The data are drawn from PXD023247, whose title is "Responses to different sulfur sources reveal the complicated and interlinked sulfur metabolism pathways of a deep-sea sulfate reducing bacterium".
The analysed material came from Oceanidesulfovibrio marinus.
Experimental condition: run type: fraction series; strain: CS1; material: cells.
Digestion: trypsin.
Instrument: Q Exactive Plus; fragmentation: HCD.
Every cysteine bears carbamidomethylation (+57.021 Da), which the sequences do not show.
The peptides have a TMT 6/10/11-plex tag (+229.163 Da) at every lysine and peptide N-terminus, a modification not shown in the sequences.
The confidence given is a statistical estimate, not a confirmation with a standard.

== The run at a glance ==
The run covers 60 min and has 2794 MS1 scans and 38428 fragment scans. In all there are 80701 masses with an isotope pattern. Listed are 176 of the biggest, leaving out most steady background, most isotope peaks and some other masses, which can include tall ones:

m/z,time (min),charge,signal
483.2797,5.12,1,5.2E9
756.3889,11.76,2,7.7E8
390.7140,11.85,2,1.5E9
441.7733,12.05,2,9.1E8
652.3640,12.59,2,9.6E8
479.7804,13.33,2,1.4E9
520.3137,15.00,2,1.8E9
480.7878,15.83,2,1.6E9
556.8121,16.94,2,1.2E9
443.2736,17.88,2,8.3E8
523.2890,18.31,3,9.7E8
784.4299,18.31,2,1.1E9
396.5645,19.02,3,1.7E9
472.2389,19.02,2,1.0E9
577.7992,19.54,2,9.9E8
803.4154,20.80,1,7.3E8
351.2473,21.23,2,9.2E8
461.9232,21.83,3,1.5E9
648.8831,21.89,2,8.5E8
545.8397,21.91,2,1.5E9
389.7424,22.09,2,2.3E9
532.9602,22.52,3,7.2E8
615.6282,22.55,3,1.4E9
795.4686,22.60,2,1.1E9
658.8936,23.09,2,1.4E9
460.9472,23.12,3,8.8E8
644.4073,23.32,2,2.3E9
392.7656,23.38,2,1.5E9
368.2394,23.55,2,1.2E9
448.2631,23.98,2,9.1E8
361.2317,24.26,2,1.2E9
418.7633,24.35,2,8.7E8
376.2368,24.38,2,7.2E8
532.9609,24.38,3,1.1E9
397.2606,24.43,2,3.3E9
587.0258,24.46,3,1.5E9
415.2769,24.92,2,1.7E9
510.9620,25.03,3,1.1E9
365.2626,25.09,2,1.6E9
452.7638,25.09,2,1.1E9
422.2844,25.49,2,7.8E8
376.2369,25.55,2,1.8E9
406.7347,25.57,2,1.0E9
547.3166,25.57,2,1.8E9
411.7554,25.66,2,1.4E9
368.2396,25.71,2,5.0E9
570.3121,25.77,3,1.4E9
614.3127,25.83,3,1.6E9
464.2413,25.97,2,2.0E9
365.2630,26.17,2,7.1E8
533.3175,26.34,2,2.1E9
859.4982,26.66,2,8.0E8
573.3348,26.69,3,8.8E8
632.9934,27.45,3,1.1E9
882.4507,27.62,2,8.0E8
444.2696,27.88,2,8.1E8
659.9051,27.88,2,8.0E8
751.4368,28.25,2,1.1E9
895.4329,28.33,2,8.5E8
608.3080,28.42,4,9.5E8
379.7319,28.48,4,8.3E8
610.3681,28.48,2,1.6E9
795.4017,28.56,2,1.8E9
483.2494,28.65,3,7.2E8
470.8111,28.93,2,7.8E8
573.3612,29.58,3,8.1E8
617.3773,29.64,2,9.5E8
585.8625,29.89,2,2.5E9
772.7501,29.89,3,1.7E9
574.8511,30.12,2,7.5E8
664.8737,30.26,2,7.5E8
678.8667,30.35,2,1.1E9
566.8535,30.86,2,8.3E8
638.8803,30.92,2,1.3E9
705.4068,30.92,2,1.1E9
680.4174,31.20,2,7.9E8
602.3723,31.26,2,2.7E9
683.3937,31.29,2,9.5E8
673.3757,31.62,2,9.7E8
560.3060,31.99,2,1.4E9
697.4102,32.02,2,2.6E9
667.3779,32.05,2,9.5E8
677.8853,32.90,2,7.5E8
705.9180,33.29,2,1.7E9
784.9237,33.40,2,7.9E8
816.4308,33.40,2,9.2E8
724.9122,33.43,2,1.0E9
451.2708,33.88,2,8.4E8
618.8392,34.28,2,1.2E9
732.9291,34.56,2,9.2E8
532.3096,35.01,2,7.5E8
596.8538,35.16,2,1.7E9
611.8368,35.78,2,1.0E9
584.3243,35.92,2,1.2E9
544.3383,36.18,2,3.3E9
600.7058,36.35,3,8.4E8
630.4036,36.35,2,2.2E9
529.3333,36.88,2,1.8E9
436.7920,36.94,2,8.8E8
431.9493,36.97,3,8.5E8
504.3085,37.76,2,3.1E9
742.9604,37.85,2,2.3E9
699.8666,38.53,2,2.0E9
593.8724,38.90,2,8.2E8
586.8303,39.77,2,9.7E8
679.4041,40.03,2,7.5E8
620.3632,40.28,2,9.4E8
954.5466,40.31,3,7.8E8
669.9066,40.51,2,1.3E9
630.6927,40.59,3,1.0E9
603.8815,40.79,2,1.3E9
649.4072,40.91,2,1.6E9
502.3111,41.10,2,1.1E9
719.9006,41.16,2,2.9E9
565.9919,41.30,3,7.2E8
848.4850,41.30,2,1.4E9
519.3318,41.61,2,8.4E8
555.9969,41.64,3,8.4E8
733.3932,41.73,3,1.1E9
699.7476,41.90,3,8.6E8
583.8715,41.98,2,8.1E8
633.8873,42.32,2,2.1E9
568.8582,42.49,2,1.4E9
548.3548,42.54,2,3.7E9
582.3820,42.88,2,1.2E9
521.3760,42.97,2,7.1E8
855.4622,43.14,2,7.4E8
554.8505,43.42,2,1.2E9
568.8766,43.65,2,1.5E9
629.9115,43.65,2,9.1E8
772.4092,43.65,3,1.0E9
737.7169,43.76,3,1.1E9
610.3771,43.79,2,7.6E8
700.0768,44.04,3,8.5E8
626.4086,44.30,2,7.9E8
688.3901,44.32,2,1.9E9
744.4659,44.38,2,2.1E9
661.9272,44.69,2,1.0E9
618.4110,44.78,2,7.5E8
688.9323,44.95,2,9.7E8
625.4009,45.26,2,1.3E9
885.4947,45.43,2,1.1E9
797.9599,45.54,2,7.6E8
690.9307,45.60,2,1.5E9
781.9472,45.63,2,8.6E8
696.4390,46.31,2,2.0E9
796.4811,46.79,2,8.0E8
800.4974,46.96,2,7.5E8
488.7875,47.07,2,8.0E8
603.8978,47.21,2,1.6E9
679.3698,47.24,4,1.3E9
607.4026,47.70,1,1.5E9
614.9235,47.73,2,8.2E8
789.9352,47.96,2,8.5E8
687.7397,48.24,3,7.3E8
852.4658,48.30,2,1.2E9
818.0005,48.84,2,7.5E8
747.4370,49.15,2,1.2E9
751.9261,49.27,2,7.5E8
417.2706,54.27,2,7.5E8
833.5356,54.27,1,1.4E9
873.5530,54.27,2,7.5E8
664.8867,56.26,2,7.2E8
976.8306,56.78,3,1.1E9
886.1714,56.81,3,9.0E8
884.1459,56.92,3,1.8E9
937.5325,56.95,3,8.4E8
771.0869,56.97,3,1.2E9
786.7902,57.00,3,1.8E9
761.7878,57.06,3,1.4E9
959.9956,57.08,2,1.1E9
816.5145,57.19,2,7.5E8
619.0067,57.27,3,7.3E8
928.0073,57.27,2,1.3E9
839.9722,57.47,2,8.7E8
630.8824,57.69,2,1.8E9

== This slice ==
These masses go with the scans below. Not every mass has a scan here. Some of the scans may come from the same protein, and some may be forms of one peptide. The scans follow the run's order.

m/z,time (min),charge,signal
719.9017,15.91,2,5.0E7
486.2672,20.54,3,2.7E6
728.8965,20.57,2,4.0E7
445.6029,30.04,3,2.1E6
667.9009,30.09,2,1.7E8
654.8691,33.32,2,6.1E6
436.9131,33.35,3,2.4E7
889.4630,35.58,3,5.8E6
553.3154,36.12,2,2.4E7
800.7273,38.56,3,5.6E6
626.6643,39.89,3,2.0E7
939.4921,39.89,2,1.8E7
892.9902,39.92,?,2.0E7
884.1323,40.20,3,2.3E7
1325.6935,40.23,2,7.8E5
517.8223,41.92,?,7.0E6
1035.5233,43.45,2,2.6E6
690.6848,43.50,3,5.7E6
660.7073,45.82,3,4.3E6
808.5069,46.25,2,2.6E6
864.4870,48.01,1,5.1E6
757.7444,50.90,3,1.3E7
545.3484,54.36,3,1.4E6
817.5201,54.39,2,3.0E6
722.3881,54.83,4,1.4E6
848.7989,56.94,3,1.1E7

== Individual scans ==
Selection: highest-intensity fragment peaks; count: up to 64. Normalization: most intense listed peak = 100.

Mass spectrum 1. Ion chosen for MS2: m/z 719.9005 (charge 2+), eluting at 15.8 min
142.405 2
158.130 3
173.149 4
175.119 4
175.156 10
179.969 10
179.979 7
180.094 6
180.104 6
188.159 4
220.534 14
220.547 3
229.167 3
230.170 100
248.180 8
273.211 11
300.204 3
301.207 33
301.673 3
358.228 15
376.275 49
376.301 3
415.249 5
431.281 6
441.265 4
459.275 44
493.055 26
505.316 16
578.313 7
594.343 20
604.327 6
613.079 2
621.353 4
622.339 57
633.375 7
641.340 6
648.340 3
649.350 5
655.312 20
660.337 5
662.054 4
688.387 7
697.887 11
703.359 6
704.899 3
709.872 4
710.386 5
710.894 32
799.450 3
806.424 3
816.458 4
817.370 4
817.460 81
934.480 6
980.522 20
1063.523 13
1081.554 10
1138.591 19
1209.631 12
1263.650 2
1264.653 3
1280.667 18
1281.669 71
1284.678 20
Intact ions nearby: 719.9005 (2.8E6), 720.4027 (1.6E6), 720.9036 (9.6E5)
Match: AGTYPSQEK (confidence 0.99)
Protein: C4-dicarboxylate ABC transporter substrate-binding protein (DQK91_12090, A0A6P1ZIV7)
What each peak is: [(230.17, "intact tag"), (273.21, "a1"), (301.21, "b1"), (358.23, "b2"), (376.28, "y1"), (431.28, "a3"), (441.27, "b3-H2O"), (459.28, "b3"), (505.32, "y2"), (594.34, "a4"), (604.33, "b4-H2O"), (622.34, "b4"), (633.38, "y3"), (710.89, "parent-H2O^2+"), (799.45, "y5-H2O"), (806.42, "b6"), (817.46, "y5"), (934.48, "b7"), (980.52, "y6"), (1063.52, "b8"), (1138.59, "y8")]

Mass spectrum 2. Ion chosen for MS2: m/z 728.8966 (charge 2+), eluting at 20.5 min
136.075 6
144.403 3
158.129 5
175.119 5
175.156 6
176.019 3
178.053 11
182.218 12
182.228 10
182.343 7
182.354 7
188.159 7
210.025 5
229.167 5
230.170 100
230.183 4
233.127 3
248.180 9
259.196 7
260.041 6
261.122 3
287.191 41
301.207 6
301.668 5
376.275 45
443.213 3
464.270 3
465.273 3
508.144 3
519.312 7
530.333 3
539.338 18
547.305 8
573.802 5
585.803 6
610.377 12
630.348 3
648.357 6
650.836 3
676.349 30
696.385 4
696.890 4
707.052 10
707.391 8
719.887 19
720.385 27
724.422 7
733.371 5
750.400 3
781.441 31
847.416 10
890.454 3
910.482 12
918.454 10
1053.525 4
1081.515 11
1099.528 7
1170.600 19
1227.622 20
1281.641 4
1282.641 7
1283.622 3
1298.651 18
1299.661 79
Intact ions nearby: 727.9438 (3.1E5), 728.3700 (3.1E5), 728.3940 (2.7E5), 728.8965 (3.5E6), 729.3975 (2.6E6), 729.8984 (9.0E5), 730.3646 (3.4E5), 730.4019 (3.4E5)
Match: GPYEGNAYK (confidence 0.99)
Protein: C4-dicarboxylate ABC transporter substrate-binding protein (DQK91_12090, A0A6P1ZIV7)
What each peak is: [(136.08, "Y immonium"), (230.17, "intact tag"), (233.13, "internal PY-CO"), (259.20, "a1"), (261.12, "internal PY"), (287.19, "b1"), (376.28, "y1"), (519.31, "a3"), (539.34, "y2"), (547.31, "b3"), (585.80, "y8^2+"), (610.38, "y3"), (648.36, "a4"), (676.35, "b4"), (707.39, "y4-NH3"), (719.89, "parent-H2O^2+"), (720.39, "parent-NH3^2+"), (724.42, "y4"), (733.37, "b5"), (781.44, "y5"), (847.42, "b6"), (890.45, "a7"), (910.48, "y6"), (918.45, "b7"), (1053.53, "a8"), (1081.52, "b8"), (1170.60, "y8")]

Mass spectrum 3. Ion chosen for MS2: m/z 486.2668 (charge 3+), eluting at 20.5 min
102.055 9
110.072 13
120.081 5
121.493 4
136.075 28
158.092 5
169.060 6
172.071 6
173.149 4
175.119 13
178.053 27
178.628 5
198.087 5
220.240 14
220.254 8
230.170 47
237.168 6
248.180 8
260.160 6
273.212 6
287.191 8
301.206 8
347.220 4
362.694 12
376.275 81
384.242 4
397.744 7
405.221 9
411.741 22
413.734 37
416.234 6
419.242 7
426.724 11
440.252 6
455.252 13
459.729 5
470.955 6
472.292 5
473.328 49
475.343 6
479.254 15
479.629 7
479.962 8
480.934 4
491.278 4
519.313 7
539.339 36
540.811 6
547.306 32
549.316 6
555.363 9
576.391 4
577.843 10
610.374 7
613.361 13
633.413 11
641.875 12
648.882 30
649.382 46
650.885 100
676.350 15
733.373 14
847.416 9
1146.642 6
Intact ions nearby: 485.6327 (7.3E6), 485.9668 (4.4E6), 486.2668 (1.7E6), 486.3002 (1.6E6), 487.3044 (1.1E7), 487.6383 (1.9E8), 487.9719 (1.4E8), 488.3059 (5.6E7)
The same neutral mass as scan 2, at another charge and at about the same time. Shared peaks include that scan's b1, b3, b4, b5, b6, y1, y2 and y3.
Match: GPYEGNAYK (confidence 0.99)
Protein: C4-dicarboxylate ABC transporter substrate-binding protein (DQK91_12090, A0A6P1ZIV7)
What each peak is: [(102.06, "E immonium"), (136.08, "Y immonium"), (230.17, "intact tag"), (287.19, "b1"), (376.28, "y1"), (384.24, "b2"), (519.31, "a3"), (539.34, "y2"), (547.31, "b3"), (610.37, "y3"), (676.35, "b4"), (733.37, "b5"), (847.42, "b6")]

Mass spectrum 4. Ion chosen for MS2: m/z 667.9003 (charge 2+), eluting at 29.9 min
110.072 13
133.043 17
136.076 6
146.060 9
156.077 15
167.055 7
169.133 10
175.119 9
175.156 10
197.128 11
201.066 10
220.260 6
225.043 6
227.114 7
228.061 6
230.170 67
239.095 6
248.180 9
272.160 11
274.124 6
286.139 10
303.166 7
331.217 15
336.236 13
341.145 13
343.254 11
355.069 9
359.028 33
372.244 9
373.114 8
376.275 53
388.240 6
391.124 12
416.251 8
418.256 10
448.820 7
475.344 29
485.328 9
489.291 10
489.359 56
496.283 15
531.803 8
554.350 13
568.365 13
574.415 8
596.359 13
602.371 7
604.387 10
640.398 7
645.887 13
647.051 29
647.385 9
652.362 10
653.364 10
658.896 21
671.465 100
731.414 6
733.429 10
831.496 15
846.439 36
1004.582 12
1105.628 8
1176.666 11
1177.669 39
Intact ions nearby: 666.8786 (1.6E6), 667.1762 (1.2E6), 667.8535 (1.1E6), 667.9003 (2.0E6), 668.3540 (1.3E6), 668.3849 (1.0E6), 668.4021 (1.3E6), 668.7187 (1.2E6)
Match: TGTIEDLK (confidence 0.99)
Protein: C4-dicarboxylate ABC transporter substrate-binding protein (DQK91_12090, A0A6P1ZIV7)
What each peak is: [(230.17, "intact tag"), (272.16, "internal GTI"), (331.22, "b1"), (376.28, "y1"), (388.24, "b2"), (489.29, "b3"), (489.36, "y2"), (602.37, "b4"), (604.39, "y3"), (658.90, "parent-H2O^2+"), (731.41, "b5"), (733.43, "y4"), (846.44, "b6"), (1004.58, "y7")]

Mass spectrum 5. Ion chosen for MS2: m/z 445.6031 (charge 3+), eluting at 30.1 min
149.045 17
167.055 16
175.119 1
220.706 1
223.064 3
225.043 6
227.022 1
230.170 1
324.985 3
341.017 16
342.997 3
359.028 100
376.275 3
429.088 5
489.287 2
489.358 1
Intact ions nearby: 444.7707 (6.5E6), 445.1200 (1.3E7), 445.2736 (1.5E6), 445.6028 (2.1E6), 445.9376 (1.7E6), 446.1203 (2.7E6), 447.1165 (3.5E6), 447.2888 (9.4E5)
The same neutral mass as scan 4, in a different charge state and at about the same time. Shared peaks include scan 4's b3, y1 and y2.
Match: TGTIEDLK (confidence 0.90)
Protein: C4-dicarboxylate ABC transporter substrate-binding protein (DQK91_12090, A0A6P1ZIV7)
What each peak is: [(230.17, "intact tag"), (376.28, "y1"), (489.29, "b3"), (489.36, "y2")]

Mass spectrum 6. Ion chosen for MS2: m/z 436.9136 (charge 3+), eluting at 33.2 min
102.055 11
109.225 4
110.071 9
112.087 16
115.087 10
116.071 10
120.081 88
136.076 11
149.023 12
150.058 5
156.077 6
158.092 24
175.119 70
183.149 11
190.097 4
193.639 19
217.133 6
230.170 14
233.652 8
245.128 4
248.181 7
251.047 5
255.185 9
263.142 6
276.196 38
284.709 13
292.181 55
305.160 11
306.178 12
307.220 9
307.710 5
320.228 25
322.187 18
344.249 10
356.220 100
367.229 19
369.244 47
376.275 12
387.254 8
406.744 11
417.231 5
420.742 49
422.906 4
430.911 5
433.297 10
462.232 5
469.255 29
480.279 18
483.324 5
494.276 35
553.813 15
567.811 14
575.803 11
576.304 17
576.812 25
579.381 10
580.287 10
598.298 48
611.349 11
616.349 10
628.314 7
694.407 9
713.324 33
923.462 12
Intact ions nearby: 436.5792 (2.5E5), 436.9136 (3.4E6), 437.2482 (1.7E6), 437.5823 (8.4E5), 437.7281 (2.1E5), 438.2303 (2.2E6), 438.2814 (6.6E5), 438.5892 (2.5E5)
Match: RPIDEFFR (confidence 0.99)
Protein: histidine kinase (E8L03_08725, A0ABX6NG36)
What each peak is: [(102.06, "E immonium"), (112.09, "R-NH3 immonium"), (120.08, "F immonium"), (158.09, "y1-NH3"), (175.12, "y1"), (193.64, "b1^2+"), (230.17, "intact tag"), (233.65, "b2-NH3^2+"), (305.16, "y2-NH3"), (322.19, "y2"), (356.22, "b4^2+"), (420.74, "b5^2+"), (430.91, "parent-H2O^3+"), (462.23, "y7^2+"), (469.26, "y3"), (483.32, "b2"), (494.28, "b6^2+"), (567.81, "b7^2+"), (579.38, "b3-NH3"), (580.29, "y4-H2O"), (598.30, "y4"), (694.41, "b4-NH3"), (713.32, "y5"), (923.46, "y7")]

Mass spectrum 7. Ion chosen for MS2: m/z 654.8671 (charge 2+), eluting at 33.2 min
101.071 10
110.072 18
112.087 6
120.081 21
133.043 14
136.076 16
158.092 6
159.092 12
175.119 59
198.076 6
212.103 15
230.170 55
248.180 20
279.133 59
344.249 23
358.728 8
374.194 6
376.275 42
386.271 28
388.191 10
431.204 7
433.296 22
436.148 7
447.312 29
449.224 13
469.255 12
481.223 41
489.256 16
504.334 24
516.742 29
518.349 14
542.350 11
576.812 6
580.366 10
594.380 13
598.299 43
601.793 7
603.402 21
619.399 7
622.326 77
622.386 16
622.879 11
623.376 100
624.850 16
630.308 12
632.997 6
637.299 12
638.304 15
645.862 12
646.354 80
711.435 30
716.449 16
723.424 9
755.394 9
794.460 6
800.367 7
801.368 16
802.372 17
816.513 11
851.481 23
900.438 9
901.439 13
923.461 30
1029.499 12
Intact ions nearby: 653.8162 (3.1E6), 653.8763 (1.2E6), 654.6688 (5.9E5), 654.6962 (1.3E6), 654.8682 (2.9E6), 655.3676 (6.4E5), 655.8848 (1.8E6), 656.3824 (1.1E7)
Same neutral mass as scan 6, in a different charge state and at about the same time. Recurring here: that scan's y1, y3, y4 and y7.
Match: RPIDEFFR (confidence 0.95)
Protein: histidine kinase (E8L03_08725, A0ABX6NG36)
What each peak is: [(112.09, "R-NH3 immonium"), (120.08, "F immonium"), (158.09, "y1-NH3"), (175.12, "y1"), (230.17, "intact tag"), (386.27, "b1"), (469.26, "y3"), (598.30, "y4"), (645.86, "parent-H2O^2+"), (646.35, "parent-NH3^2+"), (711.44, "b4"), (923.46, "y7")]

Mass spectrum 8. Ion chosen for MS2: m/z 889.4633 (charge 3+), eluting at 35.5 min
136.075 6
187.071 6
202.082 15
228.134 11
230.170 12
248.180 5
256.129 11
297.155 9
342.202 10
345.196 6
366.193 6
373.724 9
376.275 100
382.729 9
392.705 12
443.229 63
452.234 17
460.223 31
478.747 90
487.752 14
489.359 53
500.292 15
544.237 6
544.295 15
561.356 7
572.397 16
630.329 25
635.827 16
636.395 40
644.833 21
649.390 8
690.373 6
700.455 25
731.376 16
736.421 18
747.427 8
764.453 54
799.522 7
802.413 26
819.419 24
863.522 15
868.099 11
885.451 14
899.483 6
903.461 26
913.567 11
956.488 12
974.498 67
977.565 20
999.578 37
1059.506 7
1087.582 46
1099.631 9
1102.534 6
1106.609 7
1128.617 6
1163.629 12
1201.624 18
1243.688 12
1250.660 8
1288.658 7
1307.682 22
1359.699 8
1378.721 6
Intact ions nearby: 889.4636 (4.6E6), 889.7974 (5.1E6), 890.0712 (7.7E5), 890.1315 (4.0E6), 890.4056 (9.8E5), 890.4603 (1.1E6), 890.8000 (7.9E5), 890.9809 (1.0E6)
Match: DN(+0.98)GITATAINSAGSGENVQM(+15.99)LK (confidence 0.99)
Protein: C4-dicarboxylate ABC transporter substrate-binding protein (DQK91_12090, A0A6P1ZIV7)
What each peak is: [(187.07, "internal GE"), (202.08, "internal NS"), (228.13, "internal IN"), (230.17, "intact tag"), (345.20, "b1"), (376.28, "y1"), (382.73, "y4^2+"), (460.22, "b2"), (489.36, "y2"), (572.40, "y3-CH4SO"), (630.33, "b4"), (636.40, "y3"), (700.46, "y4-CH4SO"), (731.38, "b5"), (747.43, "y4-NH3"), (764.45, "y4"), (799.52, "y5-CH4SO"), (802.41, "b6"), (863.52, "y5"), (885.45, "b7-H2O"), (903.46, "b7"), (913.57, "y6-CH4SO"), (956.49, "b8-H2O"), (974.50, "b8"), (977.57, "y6"), (1087.58, "b9"), (1099.63, "y8-CH4SO"), (1106.61, "y7"), (1163.63, "y8"), (1201.62, "b10"), (1243.69, "y10-CH4SO"), (1250.66, "y9"), (1288.66, "b11"), (1307.68, "y10"), (1359.70, "b12"), (1378.72, "y11")]

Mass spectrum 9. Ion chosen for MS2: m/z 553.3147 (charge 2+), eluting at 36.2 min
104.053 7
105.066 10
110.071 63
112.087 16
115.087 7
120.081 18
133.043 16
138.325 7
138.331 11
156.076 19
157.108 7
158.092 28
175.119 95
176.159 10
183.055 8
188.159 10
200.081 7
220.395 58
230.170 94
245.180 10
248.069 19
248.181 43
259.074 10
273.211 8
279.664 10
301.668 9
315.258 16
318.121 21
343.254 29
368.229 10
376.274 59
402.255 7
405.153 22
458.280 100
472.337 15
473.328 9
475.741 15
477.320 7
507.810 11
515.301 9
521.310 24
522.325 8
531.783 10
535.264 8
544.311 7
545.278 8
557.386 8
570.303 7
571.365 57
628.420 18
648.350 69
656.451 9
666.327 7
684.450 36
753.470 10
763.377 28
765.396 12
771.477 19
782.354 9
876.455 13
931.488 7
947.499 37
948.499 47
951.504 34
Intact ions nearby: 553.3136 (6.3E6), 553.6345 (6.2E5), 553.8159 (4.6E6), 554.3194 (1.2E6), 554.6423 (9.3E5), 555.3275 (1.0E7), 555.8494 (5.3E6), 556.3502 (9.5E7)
Match: LDLISCR (confidence 0.99)
Protein: histidine kinase (E8L03_08725, A0ABX6NG36)
What each peak is: [(112.09, "R-NH3 immonium"), (133.04, "C(cam) immonium"), (157.11, "y1-H2O"), (158.09, "y1-NH3"), (175.12, "y1"), (230.17, "intact tag"), (315.26, "a1"), (318.12, "y2-NH3"), (343.25, "b1"), (405.15, "y3-NH3"), (458.28, "b2"), (535.26, "y4"), (544.31, "parent-H2O^2+"), (571.37, "b3"), (648.35, "y5"), (656.45, "a4"), (684.45, "b4"), (753.47, "b5-H2O"), (763.38, "y6"), (771.48, "b5")]

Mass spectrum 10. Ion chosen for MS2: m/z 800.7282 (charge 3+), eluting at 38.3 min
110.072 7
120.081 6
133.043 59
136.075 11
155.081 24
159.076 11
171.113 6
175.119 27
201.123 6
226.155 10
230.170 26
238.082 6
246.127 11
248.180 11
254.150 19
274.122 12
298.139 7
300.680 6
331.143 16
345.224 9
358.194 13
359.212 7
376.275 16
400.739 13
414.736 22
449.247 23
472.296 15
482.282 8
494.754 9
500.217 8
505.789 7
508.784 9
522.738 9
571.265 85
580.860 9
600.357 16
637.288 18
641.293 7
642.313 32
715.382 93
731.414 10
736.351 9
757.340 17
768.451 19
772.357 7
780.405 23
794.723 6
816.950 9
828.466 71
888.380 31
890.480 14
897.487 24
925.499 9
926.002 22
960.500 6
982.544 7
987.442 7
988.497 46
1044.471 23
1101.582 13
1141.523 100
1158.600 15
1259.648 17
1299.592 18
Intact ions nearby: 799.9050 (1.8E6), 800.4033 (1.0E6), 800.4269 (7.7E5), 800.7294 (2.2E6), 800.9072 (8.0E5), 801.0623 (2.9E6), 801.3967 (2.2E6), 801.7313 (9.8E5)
Match: EIQDICLGTPGVMDCHAVR (confidence 0.99)
Protein: Cation transporter (E8L03_08380, A0ABX6NF75)
What each peak is: [(110.07, "H immonium"), (133.04, "C(cam) immonium"), (155.08, "internal PG"), (159.08, "internal GT"), (171.11, "internal LG"), (175.12, "y1"), (230.17, "intact tag"), (246.13, "internal IC-CO"), (254.15, "internal PGV"), (274.12, "internal IC"), (331.14, "internal CLG"), (345.22, "y3"), (359.21, "b1"), (472.30, "b2"), (482.28, "y4"), (500.22, "internal PGVMD"), (522.74, "y9^2+"), (571.27, "y10^2+"), (600.36, "b3"), (641.29, "y12-H2O^2+"), (642.31, "y5"), (715.38, "b4"), (757.34, "y6"), (794.72, "parent-H2O^3+"), (828.47, "b5"), (888.38, "y7"), (960.50, "a6"), (987.44, "y8"), (988.50, "b6"), (1044.47, "y9"), (1101.58, "b7"), (1141.52, "y10"), (1158.60, "b8"), (1259.65, "b9"), (1299.59, "y12")]

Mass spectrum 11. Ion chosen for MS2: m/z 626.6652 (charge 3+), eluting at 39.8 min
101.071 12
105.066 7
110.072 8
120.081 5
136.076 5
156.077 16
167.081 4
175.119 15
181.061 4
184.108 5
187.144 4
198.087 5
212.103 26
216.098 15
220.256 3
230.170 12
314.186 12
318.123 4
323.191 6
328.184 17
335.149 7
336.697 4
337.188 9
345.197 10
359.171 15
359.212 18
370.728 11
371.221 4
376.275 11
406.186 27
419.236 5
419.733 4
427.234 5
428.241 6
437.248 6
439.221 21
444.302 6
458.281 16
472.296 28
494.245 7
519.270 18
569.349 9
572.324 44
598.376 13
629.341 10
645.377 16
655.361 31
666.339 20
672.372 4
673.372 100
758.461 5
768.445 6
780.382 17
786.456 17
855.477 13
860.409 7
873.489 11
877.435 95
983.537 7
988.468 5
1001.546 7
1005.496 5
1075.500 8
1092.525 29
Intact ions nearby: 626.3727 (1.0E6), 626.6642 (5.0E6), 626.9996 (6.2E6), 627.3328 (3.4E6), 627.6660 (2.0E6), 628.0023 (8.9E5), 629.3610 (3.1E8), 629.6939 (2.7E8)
Match: DINTISQPNFLACR (confidence 0.99)
Protein: C4-dicarboxylate ABC transporter substrate-binding protein (DQK91_12090, A0A6P1ZIV7)
What each peak is: [(101.07, "Q immonium"), (120.08, "F immonium"), (175.12, "y1"), (184.11, "internal PN-CO"), (198.09, "internal NT-H2O"), (212.10, "internal PN"), (216.10, "internal NT"), (230.17, "intact tag"), (318.12, "y2-NH3"), (335.15, "y2"), (345.20, "b1"), (359.17, "internal PNF"), (406.19, "y3"), (439.22, "y7^2+"), (458.28, "b2"), (519.27, "y4"), (572.32, "b3"), (645.38, "a4"), (655.36, "b4-H2O"), (666.34, "y5"), (673.37, "b4"), (758.46, "a5"), (768.45, "b5-H2O"), (780.38, "y6"), (786.46, "b5"), (855.48, "b6-H2O"), (860.41, "y7-NH3"), (873.49, "b6"), (877.44, "y7"), (983.54, "b7-H2O"), (988.47, "y8-NH3"), (1001.55, "b7"), (1005.50, "y8"), (1075.50, "y9-NH3"), (1092.53, "y9")]

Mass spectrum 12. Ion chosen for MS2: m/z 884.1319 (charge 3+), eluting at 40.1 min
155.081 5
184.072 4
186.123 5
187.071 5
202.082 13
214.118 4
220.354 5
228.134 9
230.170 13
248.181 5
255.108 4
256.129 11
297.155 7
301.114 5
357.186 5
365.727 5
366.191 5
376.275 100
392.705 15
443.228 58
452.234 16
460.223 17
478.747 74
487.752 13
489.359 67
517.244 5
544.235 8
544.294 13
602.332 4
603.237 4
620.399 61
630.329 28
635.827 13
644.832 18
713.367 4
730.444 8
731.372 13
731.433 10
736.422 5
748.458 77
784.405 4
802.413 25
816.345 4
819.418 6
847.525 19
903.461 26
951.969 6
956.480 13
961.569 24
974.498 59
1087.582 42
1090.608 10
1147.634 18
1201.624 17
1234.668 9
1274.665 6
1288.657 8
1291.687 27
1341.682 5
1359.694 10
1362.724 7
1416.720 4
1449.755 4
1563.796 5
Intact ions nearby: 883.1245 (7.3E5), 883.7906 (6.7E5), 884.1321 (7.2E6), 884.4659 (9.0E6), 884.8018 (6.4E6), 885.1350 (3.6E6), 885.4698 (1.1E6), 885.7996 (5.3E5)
Compared with scan 8, this peptide measures about 15.99 Da lighter. Recurring here: that scan's b7, b8, b9, b10, b11, b12, y1 and y2. Shifted by that mass: that scan's y3 to 620.40, y4 to 748.46, y5 to 847.53, y6 to 961.57, y7 to 1090.61.
Match: DN(+0.98)GITATAINSAGSGENVQMLK (confidence 0.98)
Protein: C4-dicarboxylate ABC transporter substrate-binding protein (DQK91_12090, A0A6P1ZIV7)
What each peak is: [(184.07, "internal NS-H2O"), (186.12, "internal NV-CO"), (187.07, "internal GE"), (202.08, "internal NS"), (214.12, "internal NV"), (228.13, "internal IN"), (230.17, "intact tag"), (301.11, "internal GEN"), (376.28, "y1"), (460.22, "b2"), (489.36, "y2"), (517.24, "b3"), (602.33, "a4"), (620.40, "y3"), (630.33, "b4"), (713.37, "b5-H2O"), (730.44, "y4-H2O"), (731.37, "b5"), (731.43, "y4-NH3"), (748.46, "y4"), (784.41, "b6-H2O"), (802.41, "b6"), (847.53, "y5"), (903.46, "b7"), (956.48, "b8-H2O"), (961.57, "y6"), (974.50, "b8"), (1087.58, "b9"), (1090.61, "y7"), (1147.63, "y8"), (1201.62, "b10"), (1234.67, "y9"), (1274.67, "y10-NH3"), (1288.66, "b11"), (1291.69, "y10"), (1341.68, "b12-H2O"), (1359.69, "b12"), (1362.72, "y11"), (1416.72, "b13"), (1449.76, "y12"), (1563.80, "y13")]

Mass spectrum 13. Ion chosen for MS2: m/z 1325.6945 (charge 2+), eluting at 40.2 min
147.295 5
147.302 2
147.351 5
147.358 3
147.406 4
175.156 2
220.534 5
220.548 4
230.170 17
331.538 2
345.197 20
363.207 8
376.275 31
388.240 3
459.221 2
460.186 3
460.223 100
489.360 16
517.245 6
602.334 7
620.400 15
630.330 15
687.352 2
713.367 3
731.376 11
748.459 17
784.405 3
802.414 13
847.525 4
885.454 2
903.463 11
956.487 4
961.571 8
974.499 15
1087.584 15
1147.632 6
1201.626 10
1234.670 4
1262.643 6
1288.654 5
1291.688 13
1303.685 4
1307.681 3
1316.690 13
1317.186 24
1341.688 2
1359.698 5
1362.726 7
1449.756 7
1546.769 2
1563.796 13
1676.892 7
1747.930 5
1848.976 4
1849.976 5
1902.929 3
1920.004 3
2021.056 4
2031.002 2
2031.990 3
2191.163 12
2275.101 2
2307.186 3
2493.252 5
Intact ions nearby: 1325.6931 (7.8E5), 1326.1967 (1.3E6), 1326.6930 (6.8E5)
Same neutral mass as scan 12, at another charge and at about the same time. Shared peaks include that scan's y5, y6, y8, y9, y10, y11, y12 and y13.
Match: DN(+0.98)GITATAINSAGSGENVQMLK (confidence 0.99)
Protein: C4-dicarboxylate ABC transporter substrate-binding protein (DQK91_12090, A0A6P1ZIV7)
What each peak is: [(230.17, "intact tag"), (345.20, "b1"), (376.28, "y1"), (460.22, "b2"), (489.36, "y2"), (517.25, "b3"), (602.33, "a4"), (620.40, "y3"), (630.33, "b4"), (713.37, "b5-H2O"), (731.38, "b5"), (748.46, "y4"), (784.41, "b6-H2O"), (802.41, "b6"), (847.53, "y5"), (885.45, "b7-H2O"), (903.46, "b7"), (956.49, "b8-H2O"), (961.57, "y6"), (974.50, "b8"), (1087.58, "b9"), (1147.63, "y8"), (1201.63, "b10"), (1234.67, "y9"), (1288.65, "b11"), (1291.69, "y10"), (1316.69, "parent-H2O^2+"), (1317.19, "parent-NH3^2+"), (1341.69, "b12-H2O"), (1359.70, "b12"), (1362.73, "y11"), (1449.76, "y12"), (1546.77, "y13-NH3"), (1563.80, "y13"), (1676.89, "y14"), (1747.93, "y15"), (1848.98, "y16"), (1849.98, "y16 M+1"), (1902.93, "b18"), (1920.00, "y17"), (2021.06, "y18"), (2031.00, "b19"), (2031.99, "b19 M+1"), (2191.16, "y20"), (2275.10, "b21")]

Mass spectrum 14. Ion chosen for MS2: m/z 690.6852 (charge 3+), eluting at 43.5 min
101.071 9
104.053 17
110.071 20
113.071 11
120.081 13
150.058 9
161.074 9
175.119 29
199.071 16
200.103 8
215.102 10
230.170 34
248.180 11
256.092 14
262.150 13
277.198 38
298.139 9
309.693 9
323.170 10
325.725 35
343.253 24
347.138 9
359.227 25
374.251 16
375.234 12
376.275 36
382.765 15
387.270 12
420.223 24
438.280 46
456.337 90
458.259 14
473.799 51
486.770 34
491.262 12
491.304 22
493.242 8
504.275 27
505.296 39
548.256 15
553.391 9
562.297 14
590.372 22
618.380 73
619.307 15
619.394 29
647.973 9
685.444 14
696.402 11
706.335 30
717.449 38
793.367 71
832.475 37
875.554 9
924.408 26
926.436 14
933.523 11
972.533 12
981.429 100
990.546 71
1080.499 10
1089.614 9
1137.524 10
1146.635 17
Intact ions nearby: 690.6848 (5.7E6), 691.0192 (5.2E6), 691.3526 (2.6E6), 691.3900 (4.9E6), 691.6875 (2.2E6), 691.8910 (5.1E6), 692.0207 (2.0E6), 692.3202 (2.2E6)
Match: FQIVDTGVGMSSDEISR (confidence 0.99)
Protein: histidine kinase (E8L03_08725, A0ABX6NG36)
What each peak is: [(101.07, "Q immonium"), (104.05, "M immonium"), (120.08, "F immonium"), (175.12, "y1"), (215.10, "internal VD"), (230.17, "intact tag"), (262.15, "y2"), (375.23, "y3"), (504.28, "y4"), (505.30, "b2"), (618.38, "b3"), (619.31, "y5"), (706.34, "y6"), (717.45, "b4"), (793.37, "y7"), (832.48, "b5"), (924.41, "y8"), (933.52, "b6"), (972.53, "b7-H2O"), (981.43, "y9"), (990.55, "b7"), (1080.50, "y10"), (1089.61, "b8"), (1137.52, "y11"), (1146.64, "b9")]

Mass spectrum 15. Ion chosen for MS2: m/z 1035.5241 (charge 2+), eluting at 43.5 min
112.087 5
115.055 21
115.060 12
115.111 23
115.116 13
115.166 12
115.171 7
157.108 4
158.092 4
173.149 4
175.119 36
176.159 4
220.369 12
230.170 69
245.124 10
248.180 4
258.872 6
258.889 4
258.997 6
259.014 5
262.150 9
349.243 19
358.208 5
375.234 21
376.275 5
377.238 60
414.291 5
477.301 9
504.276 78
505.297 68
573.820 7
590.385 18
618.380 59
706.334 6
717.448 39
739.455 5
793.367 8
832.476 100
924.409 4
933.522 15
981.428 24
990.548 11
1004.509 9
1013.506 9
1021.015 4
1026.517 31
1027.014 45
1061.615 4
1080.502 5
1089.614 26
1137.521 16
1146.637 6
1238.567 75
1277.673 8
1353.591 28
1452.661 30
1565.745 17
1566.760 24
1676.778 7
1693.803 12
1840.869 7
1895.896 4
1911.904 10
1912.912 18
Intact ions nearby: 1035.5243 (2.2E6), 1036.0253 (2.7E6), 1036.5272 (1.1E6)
The same neutral mass as scan 14, in a different charge state and at about the same time. Shared peaks include scan 14's y3, y4, y6, y7, y8, y9, y10 and y11.
Match: FQIVDTGVGMSSDEISR (confidence 0.99)
Protein: histidine kinase (E8L03_08725, A0ABX6NG36)
What each peak is: [(112.09, "R-NH3 immonium"), (157.11, "y1-H2O"), (158.09, "y1-NH3"), (175.12, "y1"), (230.17, "intact tag"), (245.12, "y2-NH3"), (262.15, "y2"), (349.24, "a1"), (358.21, "y3-NH3"), (375.23, "y3"), (377.24, "b1"), (477.30, "a2"), (504.28, "y4"), (505.30, "b2"), (590.39, "a3"), (618.38, "b3"), (706.33, "y6"), (717.45, "b4"), (793.37, "y7"), (832.48, "b5"), (924.41, "y8"), (933.52, "b6"), (981.43, "y9"), (990.55, "b7"), (1026.52, "parent-H2O^2+"), (1027.01, "parent-NH3^2+"), (1061.62, "a8"), (1080.50, "y10"), (1089.61, "b8"), (1137.52, "y11"), (1146.64, "b9"), (1238.57, "y12"), (1277.67, "b10"), (1353.59, "y13"), (1452.66, "y14"), (1565.75, "y15"), (1566.76, "b13"), (1676.78, "y16-NH3"), (1693.80, "y16")]

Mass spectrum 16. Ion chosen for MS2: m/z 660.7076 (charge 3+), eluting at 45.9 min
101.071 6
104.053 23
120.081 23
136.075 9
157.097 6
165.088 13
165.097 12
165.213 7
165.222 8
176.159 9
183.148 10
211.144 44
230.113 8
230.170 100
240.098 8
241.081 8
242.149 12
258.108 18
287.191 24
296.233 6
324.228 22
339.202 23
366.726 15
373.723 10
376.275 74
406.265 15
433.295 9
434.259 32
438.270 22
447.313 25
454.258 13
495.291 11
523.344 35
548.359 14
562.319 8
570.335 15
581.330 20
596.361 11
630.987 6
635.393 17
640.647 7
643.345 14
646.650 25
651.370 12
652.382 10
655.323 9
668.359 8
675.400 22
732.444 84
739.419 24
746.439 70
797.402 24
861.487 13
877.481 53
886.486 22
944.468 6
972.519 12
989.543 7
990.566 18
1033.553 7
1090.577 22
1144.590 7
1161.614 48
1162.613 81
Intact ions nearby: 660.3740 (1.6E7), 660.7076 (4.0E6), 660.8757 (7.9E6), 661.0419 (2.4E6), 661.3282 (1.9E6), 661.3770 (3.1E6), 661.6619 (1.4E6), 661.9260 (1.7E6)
Match: FAGGLAMIQEPSTAK at M+1 (confidence 0.99)
Protein: histidine kinase (E8L03_08725, A0ABX6NG36)
What each peak is: [(101.07, "Q immonium"), (104.05, "M immonium"), (120.08, "F immonium"), (230.17, "intact tag"), (242.15, "internal GLA"), (366.73, "y5^2+"), (376.28, "y1"), (447.31, "y2"), (548.36, "y3"), (562.32, "b4"), (635.39, "y4"), (675.40, "b5"), (732.44, "y5"), (746.44, "b6"), (861.49, "y6"), (877.48, "b7"), (972.52, "y7-NH3"), (989.54, "y7"), (990.57, "b8")]

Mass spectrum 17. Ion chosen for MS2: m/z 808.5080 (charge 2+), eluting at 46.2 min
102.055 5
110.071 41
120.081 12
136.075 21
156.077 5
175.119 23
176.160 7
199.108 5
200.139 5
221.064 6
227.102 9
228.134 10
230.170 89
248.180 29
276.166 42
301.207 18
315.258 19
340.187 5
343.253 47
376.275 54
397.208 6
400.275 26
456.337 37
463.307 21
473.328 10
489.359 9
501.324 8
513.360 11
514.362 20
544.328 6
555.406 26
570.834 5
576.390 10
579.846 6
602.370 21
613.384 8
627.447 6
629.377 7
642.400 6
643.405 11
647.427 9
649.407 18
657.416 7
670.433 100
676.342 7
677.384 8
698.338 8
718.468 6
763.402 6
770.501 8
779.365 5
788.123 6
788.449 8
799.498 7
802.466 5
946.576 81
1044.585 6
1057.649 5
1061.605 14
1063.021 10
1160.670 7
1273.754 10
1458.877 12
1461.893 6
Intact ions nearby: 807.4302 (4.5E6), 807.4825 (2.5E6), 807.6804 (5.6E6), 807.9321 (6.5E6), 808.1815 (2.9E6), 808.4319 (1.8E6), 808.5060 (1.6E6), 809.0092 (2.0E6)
Match: ILVDPSISVSK (confidence 0.99)
Protein: Cation transporter (E8L03_08380, A0ABX6NF75)
What each peak is: [(230.17, "intact tag"), (315.26, "a1"), (343.25, "b1"), (376.28, "y1"), (456.34, "b2"), (463.31, "y2"), (555.41, "b3"), (649.41, "y4"), (670.43, "b4"), (799.50, "parent-H2O^2+"), (946.58, "y7"), (1044.59, "y8-NH3"), (1061.61, "y8"), (1160.67, "y9"), (1273.75, "y10")]

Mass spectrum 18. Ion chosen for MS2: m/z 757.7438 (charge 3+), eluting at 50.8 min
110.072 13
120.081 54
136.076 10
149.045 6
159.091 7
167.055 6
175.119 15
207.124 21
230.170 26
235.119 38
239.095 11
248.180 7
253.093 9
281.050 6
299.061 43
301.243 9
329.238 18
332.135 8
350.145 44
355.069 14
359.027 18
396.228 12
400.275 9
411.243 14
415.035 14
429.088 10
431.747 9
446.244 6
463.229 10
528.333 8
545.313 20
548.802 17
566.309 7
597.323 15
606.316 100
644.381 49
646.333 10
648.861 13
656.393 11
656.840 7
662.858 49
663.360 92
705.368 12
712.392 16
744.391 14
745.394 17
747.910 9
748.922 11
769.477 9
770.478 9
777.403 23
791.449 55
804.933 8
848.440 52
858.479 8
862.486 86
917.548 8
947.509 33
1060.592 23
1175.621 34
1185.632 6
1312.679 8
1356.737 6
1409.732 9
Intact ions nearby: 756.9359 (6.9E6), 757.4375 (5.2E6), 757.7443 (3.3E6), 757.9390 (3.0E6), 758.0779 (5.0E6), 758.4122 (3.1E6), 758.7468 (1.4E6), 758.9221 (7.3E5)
Match: ESVVFAPHDLVANPPFFR (confidence 0.99)
Protein: histidine kinase (E8L03_08725, A0ABX6NG36)
What each peak is: [(110.07, "H immonium"), (120.08, "F immonium"), (175.12, "y1"), (207.12, "internal PH-CO"), (230.17, "intact tag"), (235.12, "internal PH"), (253.09, "internal HD"), (350.15, "internal PHD"), (446.24, "b2"), (463.23, "internal PHDL"), (545.31, "b3"), (548.80, "b8^2+"), (566.31, "y4"), (606.32, "b9^2+"), (644.38, "b4"), (646.33, "y5-NH3"), (656.84, "y11^2+"), (662.86, "b10^2+"), (663.36, "y5"), (705.37, "y12^2+"), (712.39, "b11^2+"), (747.91, "b12^2+"), (777.40, "y6"), (791.45, "b5"), (804.93, "b13^2+"), (848.44, "y7"), (862.49, "b6"), (947.51, "y8"), (1060.59, "y9"), (1175.62, "y10"), (1312.68, "y11"), (1409.73, "y12")]

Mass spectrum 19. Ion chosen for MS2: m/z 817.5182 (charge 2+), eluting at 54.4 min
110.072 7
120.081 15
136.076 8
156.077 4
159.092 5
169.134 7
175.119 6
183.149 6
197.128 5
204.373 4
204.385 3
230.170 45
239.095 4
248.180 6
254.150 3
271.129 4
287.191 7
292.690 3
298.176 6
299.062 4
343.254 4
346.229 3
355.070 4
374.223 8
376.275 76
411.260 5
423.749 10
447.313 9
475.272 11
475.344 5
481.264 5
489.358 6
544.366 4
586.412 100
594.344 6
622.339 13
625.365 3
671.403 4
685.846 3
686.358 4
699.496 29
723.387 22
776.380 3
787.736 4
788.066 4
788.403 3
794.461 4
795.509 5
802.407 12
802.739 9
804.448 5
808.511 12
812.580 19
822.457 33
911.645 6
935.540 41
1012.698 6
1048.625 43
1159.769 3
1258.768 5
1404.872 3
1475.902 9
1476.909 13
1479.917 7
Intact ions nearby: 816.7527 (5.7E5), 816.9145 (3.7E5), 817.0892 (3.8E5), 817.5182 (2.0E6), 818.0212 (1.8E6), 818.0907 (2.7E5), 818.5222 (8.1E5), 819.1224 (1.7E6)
Match: GSTFTVILPIK (confidence 0.99)
Protein: histidine kinase (E8L03_08725, A0ABX6NG36)
What each peak is: [(120.08, "F immonium"), (230.17, "intact tag"), (287.19, "b1"), (346.23, "a2"), (374.22, "b2"), (376.28, "y1"), (475.27, "b3"), (489.36, "y2"), (586.41, "y3"), (594.34, "a4"), (622.34, "b4"), (699.50, "y4"), (723.39, "b5"), (794.46, "a6"), (804.45, "b6-H2O"), (808.51, "parent-H2O^2+"), (812.58, "y5"), (822.46, "b6"), (911.65, "y6"), (935.54, "b7"), (1012.70, "y7"), (1048.63, "b8"), (1159.77, "y8"), (1258.77, "b10")]

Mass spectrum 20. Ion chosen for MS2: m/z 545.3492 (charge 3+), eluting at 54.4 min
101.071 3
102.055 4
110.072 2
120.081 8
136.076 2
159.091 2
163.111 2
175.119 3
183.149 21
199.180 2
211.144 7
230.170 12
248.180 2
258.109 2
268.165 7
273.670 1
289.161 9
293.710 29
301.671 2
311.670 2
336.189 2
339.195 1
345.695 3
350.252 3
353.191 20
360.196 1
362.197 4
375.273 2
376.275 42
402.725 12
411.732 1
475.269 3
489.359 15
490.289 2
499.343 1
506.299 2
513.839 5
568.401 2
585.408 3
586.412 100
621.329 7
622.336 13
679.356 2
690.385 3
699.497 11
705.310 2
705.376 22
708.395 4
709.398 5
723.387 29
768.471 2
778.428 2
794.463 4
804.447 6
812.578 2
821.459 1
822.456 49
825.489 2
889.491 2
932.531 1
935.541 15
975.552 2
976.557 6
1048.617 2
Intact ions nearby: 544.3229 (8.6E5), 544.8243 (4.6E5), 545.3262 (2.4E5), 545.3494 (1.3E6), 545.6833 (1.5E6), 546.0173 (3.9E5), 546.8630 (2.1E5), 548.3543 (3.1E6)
Same neutral mass as scan 19, in a different charge state and at about the same time. Recurring here: that scan's b6, b7, b8, y1, y2, y3, y4 and y5.
Match: GSTFTVILPIK (confidence 0.99)
Protein: histidine kinase (E8L03_08725, A0ABX6NG36)
What each peak is: [(120.08, "F immonium"), (183.15, "internal LP-CO"), (211.14, "internal LP"), (230.17, "intact tag"), (293.71, "y3^2+"), (350.25, "y4^2+"), (376.28, "y1"), (475.27, "b3"), (489.36, "y2"), (568.40, "y3-H2O"), (586.41, "y3"), (622.34, "b4"), (699.50, "y4"), (705.38, "b5-H2O"), (723.39, "b5"), (794.46, "a6"), (804.45, "b6-H2O"), (812.58, "y5"), (822.46, "b6"), (935.54, "b7"), (1048.62, "b8")]

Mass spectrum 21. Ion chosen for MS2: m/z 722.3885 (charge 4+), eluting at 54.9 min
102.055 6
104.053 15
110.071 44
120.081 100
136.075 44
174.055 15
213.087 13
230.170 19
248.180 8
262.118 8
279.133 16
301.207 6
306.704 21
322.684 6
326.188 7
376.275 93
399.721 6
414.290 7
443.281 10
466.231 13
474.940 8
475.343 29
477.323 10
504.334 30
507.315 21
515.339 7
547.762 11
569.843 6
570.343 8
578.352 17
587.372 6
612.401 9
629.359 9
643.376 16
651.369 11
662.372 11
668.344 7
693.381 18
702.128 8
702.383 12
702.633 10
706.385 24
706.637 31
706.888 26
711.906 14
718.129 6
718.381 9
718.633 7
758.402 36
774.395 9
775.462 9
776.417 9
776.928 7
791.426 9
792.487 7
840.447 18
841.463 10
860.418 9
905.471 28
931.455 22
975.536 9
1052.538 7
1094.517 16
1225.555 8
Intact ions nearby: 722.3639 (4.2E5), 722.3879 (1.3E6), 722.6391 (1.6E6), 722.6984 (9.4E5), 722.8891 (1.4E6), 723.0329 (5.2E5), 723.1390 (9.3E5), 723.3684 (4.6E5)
Match: AITM(+15.99)LW(+31.99)ENVEHFALLNDHVK (confidence 0.85)
Protein: C4-dicarboxylate ABC transporter substrate-binding protein (DQK91_12090, A0A6P1ZIV7)
What each peak is: [(102.06, "E immonium"), (104.05, "M immonium"), (110.07, "H immonium"), (120.08, "F immonium"), (230.17, "intact tag"), (301.21, "b1"), (306.70, "y3^2+"), (376.28, "y1"), (414.29, "b2"), (474.94, "y10^3+"), (475.34, "y2"), (515.34, "b3"), (569.84, "y8^2+"), (570.34, "y8^2+ M+1"), (612.40, "y3"), (643.38, "y9^2+"), (662.37, "b4"), (706.39, "parent-CH4SO^4+"), (706.64, "parent-CH4SO^4+ M+1"), (706.89, "parent-CH4SO^4+ M+2"), (711.91, "y10^2+"), (718.13, "parent-NH3^4+"), (718.38, "parent-NH3^4+ M+1"), (718.63, "parent-NH3^4+ M+2"), (775.46, "b5")]

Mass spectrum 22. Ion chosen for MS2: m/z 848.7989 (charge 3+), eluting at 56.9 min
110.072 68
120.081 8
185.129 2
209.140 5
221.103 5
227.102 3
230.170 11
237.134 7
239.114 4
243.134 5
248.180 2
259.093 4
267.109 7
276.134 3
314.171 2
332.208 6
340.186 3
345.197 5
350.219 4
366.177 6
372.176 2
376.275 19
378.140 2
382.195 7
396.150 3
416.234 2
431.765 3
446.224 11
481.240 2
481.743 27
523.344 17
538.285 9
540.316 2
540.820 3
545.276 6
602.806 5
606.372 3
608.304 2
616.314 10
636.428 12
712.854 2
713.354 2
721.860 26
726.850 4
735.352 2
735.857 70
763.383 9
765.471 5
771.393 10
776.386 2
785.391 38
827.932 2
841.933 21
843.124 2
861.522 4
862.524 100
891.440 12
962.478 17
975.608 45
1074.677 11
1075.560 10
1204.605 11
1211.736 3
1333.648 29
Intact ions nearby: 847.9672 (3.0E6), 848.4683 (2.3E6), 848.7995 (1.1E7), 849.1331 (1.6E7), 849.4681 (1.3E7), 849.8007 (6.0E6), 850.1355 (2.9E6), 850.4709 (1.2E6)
Match: DAEAFQALEEHVLPEIFK (confidence 0.99)
Protein: histidine kinase (E8L03_08725, A0ABX6NG36)
What each peak is: [(110.07, "H immonium"), (120.08, "F immonium"), (185.13, "internal AL"), (209.14, "internal HV-CO"), (227.10, "internal PE"), (230.17, "intact tag"), (237.13, "internal HV"), (239.11, "internal EH-CO"), (243.13, "internal LE"), (259.09, "internal EE"), (267.11, "internal EH"), (276.13, "internal FQ"), (314.17, "internal ALE"), (340.19, "internal LPE"), (345.20, "b1"), (350.22, "internal HVL"), (366.18, "internal EHV"), (372.18, "internal LEE"), (376.28, "y1"), (378.14, "internal EEH-H2O"), (396.15, "internal EEH"), (416.23, "b2"), (431.77, "y5^2+"), (523.34, "y2"), (545.28, "b3"), (606.37, "y8^2+"), (616.31, "b4"), (636.43, "y3"), (726.85, "b11-H2O^2+"), (735.86, "b11^2+"), (763.38, "b5"), (765.47, "y4"), (776.39, "b12-H2O^2+"), (785.39, "b12^2+"), (841.93, "b13^2+"), (843.12, "parent-NH3^3+"), (862.52, "y5"), (891.44, "b6"), (962.48, "b7"), (975.61, "y6"), (1074.68, "y7"), (1075.56, "b8"), (1204.61, "b9"), (1211.74, "y8"), (1333.65, "b10")]

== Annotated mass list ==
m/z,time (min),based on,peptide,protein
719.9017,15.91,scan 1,AGTYPSQEK,C4-dicarboxylate ABC transporter substrate-binding protein (A0A6P1ZIV7)
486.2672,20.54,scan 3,GPYEGNAYK,C4-dicarboxylate ABC transporter substrate-binding protein (A0A6P1ZIV7)
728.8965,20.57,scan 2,GPYEGNAYK,C4-dicarboxylate ABC transporter substrate-binding protein (A0A6P1ZIV7)
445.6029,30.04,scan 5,TGTIEDLK,C4-dicarboxylate ABC transporter substrate-binding protein (A0A6P1ZIV7)
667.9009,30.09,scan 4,TGTIEDLK,C4-dicarboxylate ABC transporter substrate-binding protein (A0A6P1ZIV7)
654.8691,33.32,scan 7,RPIDEFFR,histidine kinase (A0ABX6NG36)
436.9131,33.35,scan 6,RPIDEFFR,histidine kinase (A0ABX6NG36)
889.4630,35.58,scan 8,DN(+0.98)GITATAINSAGSGENVQM(+15.99)LK,C4-dicarboxylate ABC transporter substrate-binding protein (A0A6P1ZIV7)
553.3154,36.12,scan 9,LDLISCR,histidine kinase (A0ABX6NG36)
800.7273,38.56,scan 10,EIQDICLGTPGVMDCHAVR,Cation transporter (A0ABX6NF75)
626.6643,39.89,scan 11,DINTISQPNFLACR,C4-dicarboxylate ABC transporter substrate-binding protein (A0A6P1ZIV7)
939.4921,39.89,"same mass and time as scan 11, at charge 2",DINTISQPNFLACR,C4-dicarboxylate ABC transporter substrate-binding protein (A0A6P1ZIV7)
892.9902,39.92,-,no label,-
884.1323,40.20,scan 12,DN(+0.98)GITATAINSAGSGENVQMLK,C4-dicarboxylate ABC transporter substrate-binding protein (A0A6P1ZIV7)
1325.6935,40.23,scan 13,DN(+0.98)GITATAINSAGSGENVQMLK,C4-dicarboxylate ABC transporter substrate-binding protein (A0A6P1ZIV7)
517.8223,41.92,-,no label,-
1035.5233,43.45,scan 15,FQIVDTGVGMSSDEISR,histidine kinase (A0ABX6NG36)
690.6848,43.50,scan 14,FQIVDTGVGMSSDEISR,histidine kinase (A0ABX6NG36)
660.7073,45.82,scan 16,FAGGLAMIQEPSTAK at M+1,histidine kinase (A0ABX6NG36)
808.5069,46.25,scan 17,ILVDPSISVSK,Cation transporter (A0ABX6NF75)
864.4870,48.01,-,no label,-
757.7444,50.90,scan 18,ESVVFAPHDLVANPPFFR,histidine kinase (A0ABX6NG36)
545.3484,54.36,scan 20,GSTFTVILPIK,histidine kinase (A0ABX6NG36)
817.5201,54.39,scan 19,GSTFTVILPIK,histidine kinase (A0ABX6NG36)
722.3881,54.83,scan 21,AITM(+15.99)LW(+31.99)ENVEHFALLNDHVK,C4-dicarboxylate ABC transporter substrate-binding protein (A0A6P1ZIV7)
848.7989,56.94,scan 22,DAEAFQALEEHVLPEIFK,histidine kinase (A0ABX6NG36)

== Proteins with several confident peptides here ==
- Scans 1, 2, 3, 4, 5, 8, 11, 12, 13 and 21: 6 peptides of C4-dicarboxylate ABC transporter substrate-binding protein (DQK91_12090, A0A6P1ZIV7). These scans cover residues 60-81, 103-111, 115-142 and 247-269 of its 329 residues.
- Scans 6, 7, 9, 14, 15, 16, 18, 19, 20 and 22: 7 peptides of histidine kinase (E8L03_08725, A0ABX6NG36). These scans cover residues 109-116, 147-161, 283-300, 393-417, 1414-1430 and 1476-1486 of its 1629 residues.
- Scans 10 and 17: 2 peptides of Cation transporter (E8L03_08380, A0ABX6NF75). These scans cover residues 228-246 and 260-270 of its 304 residues.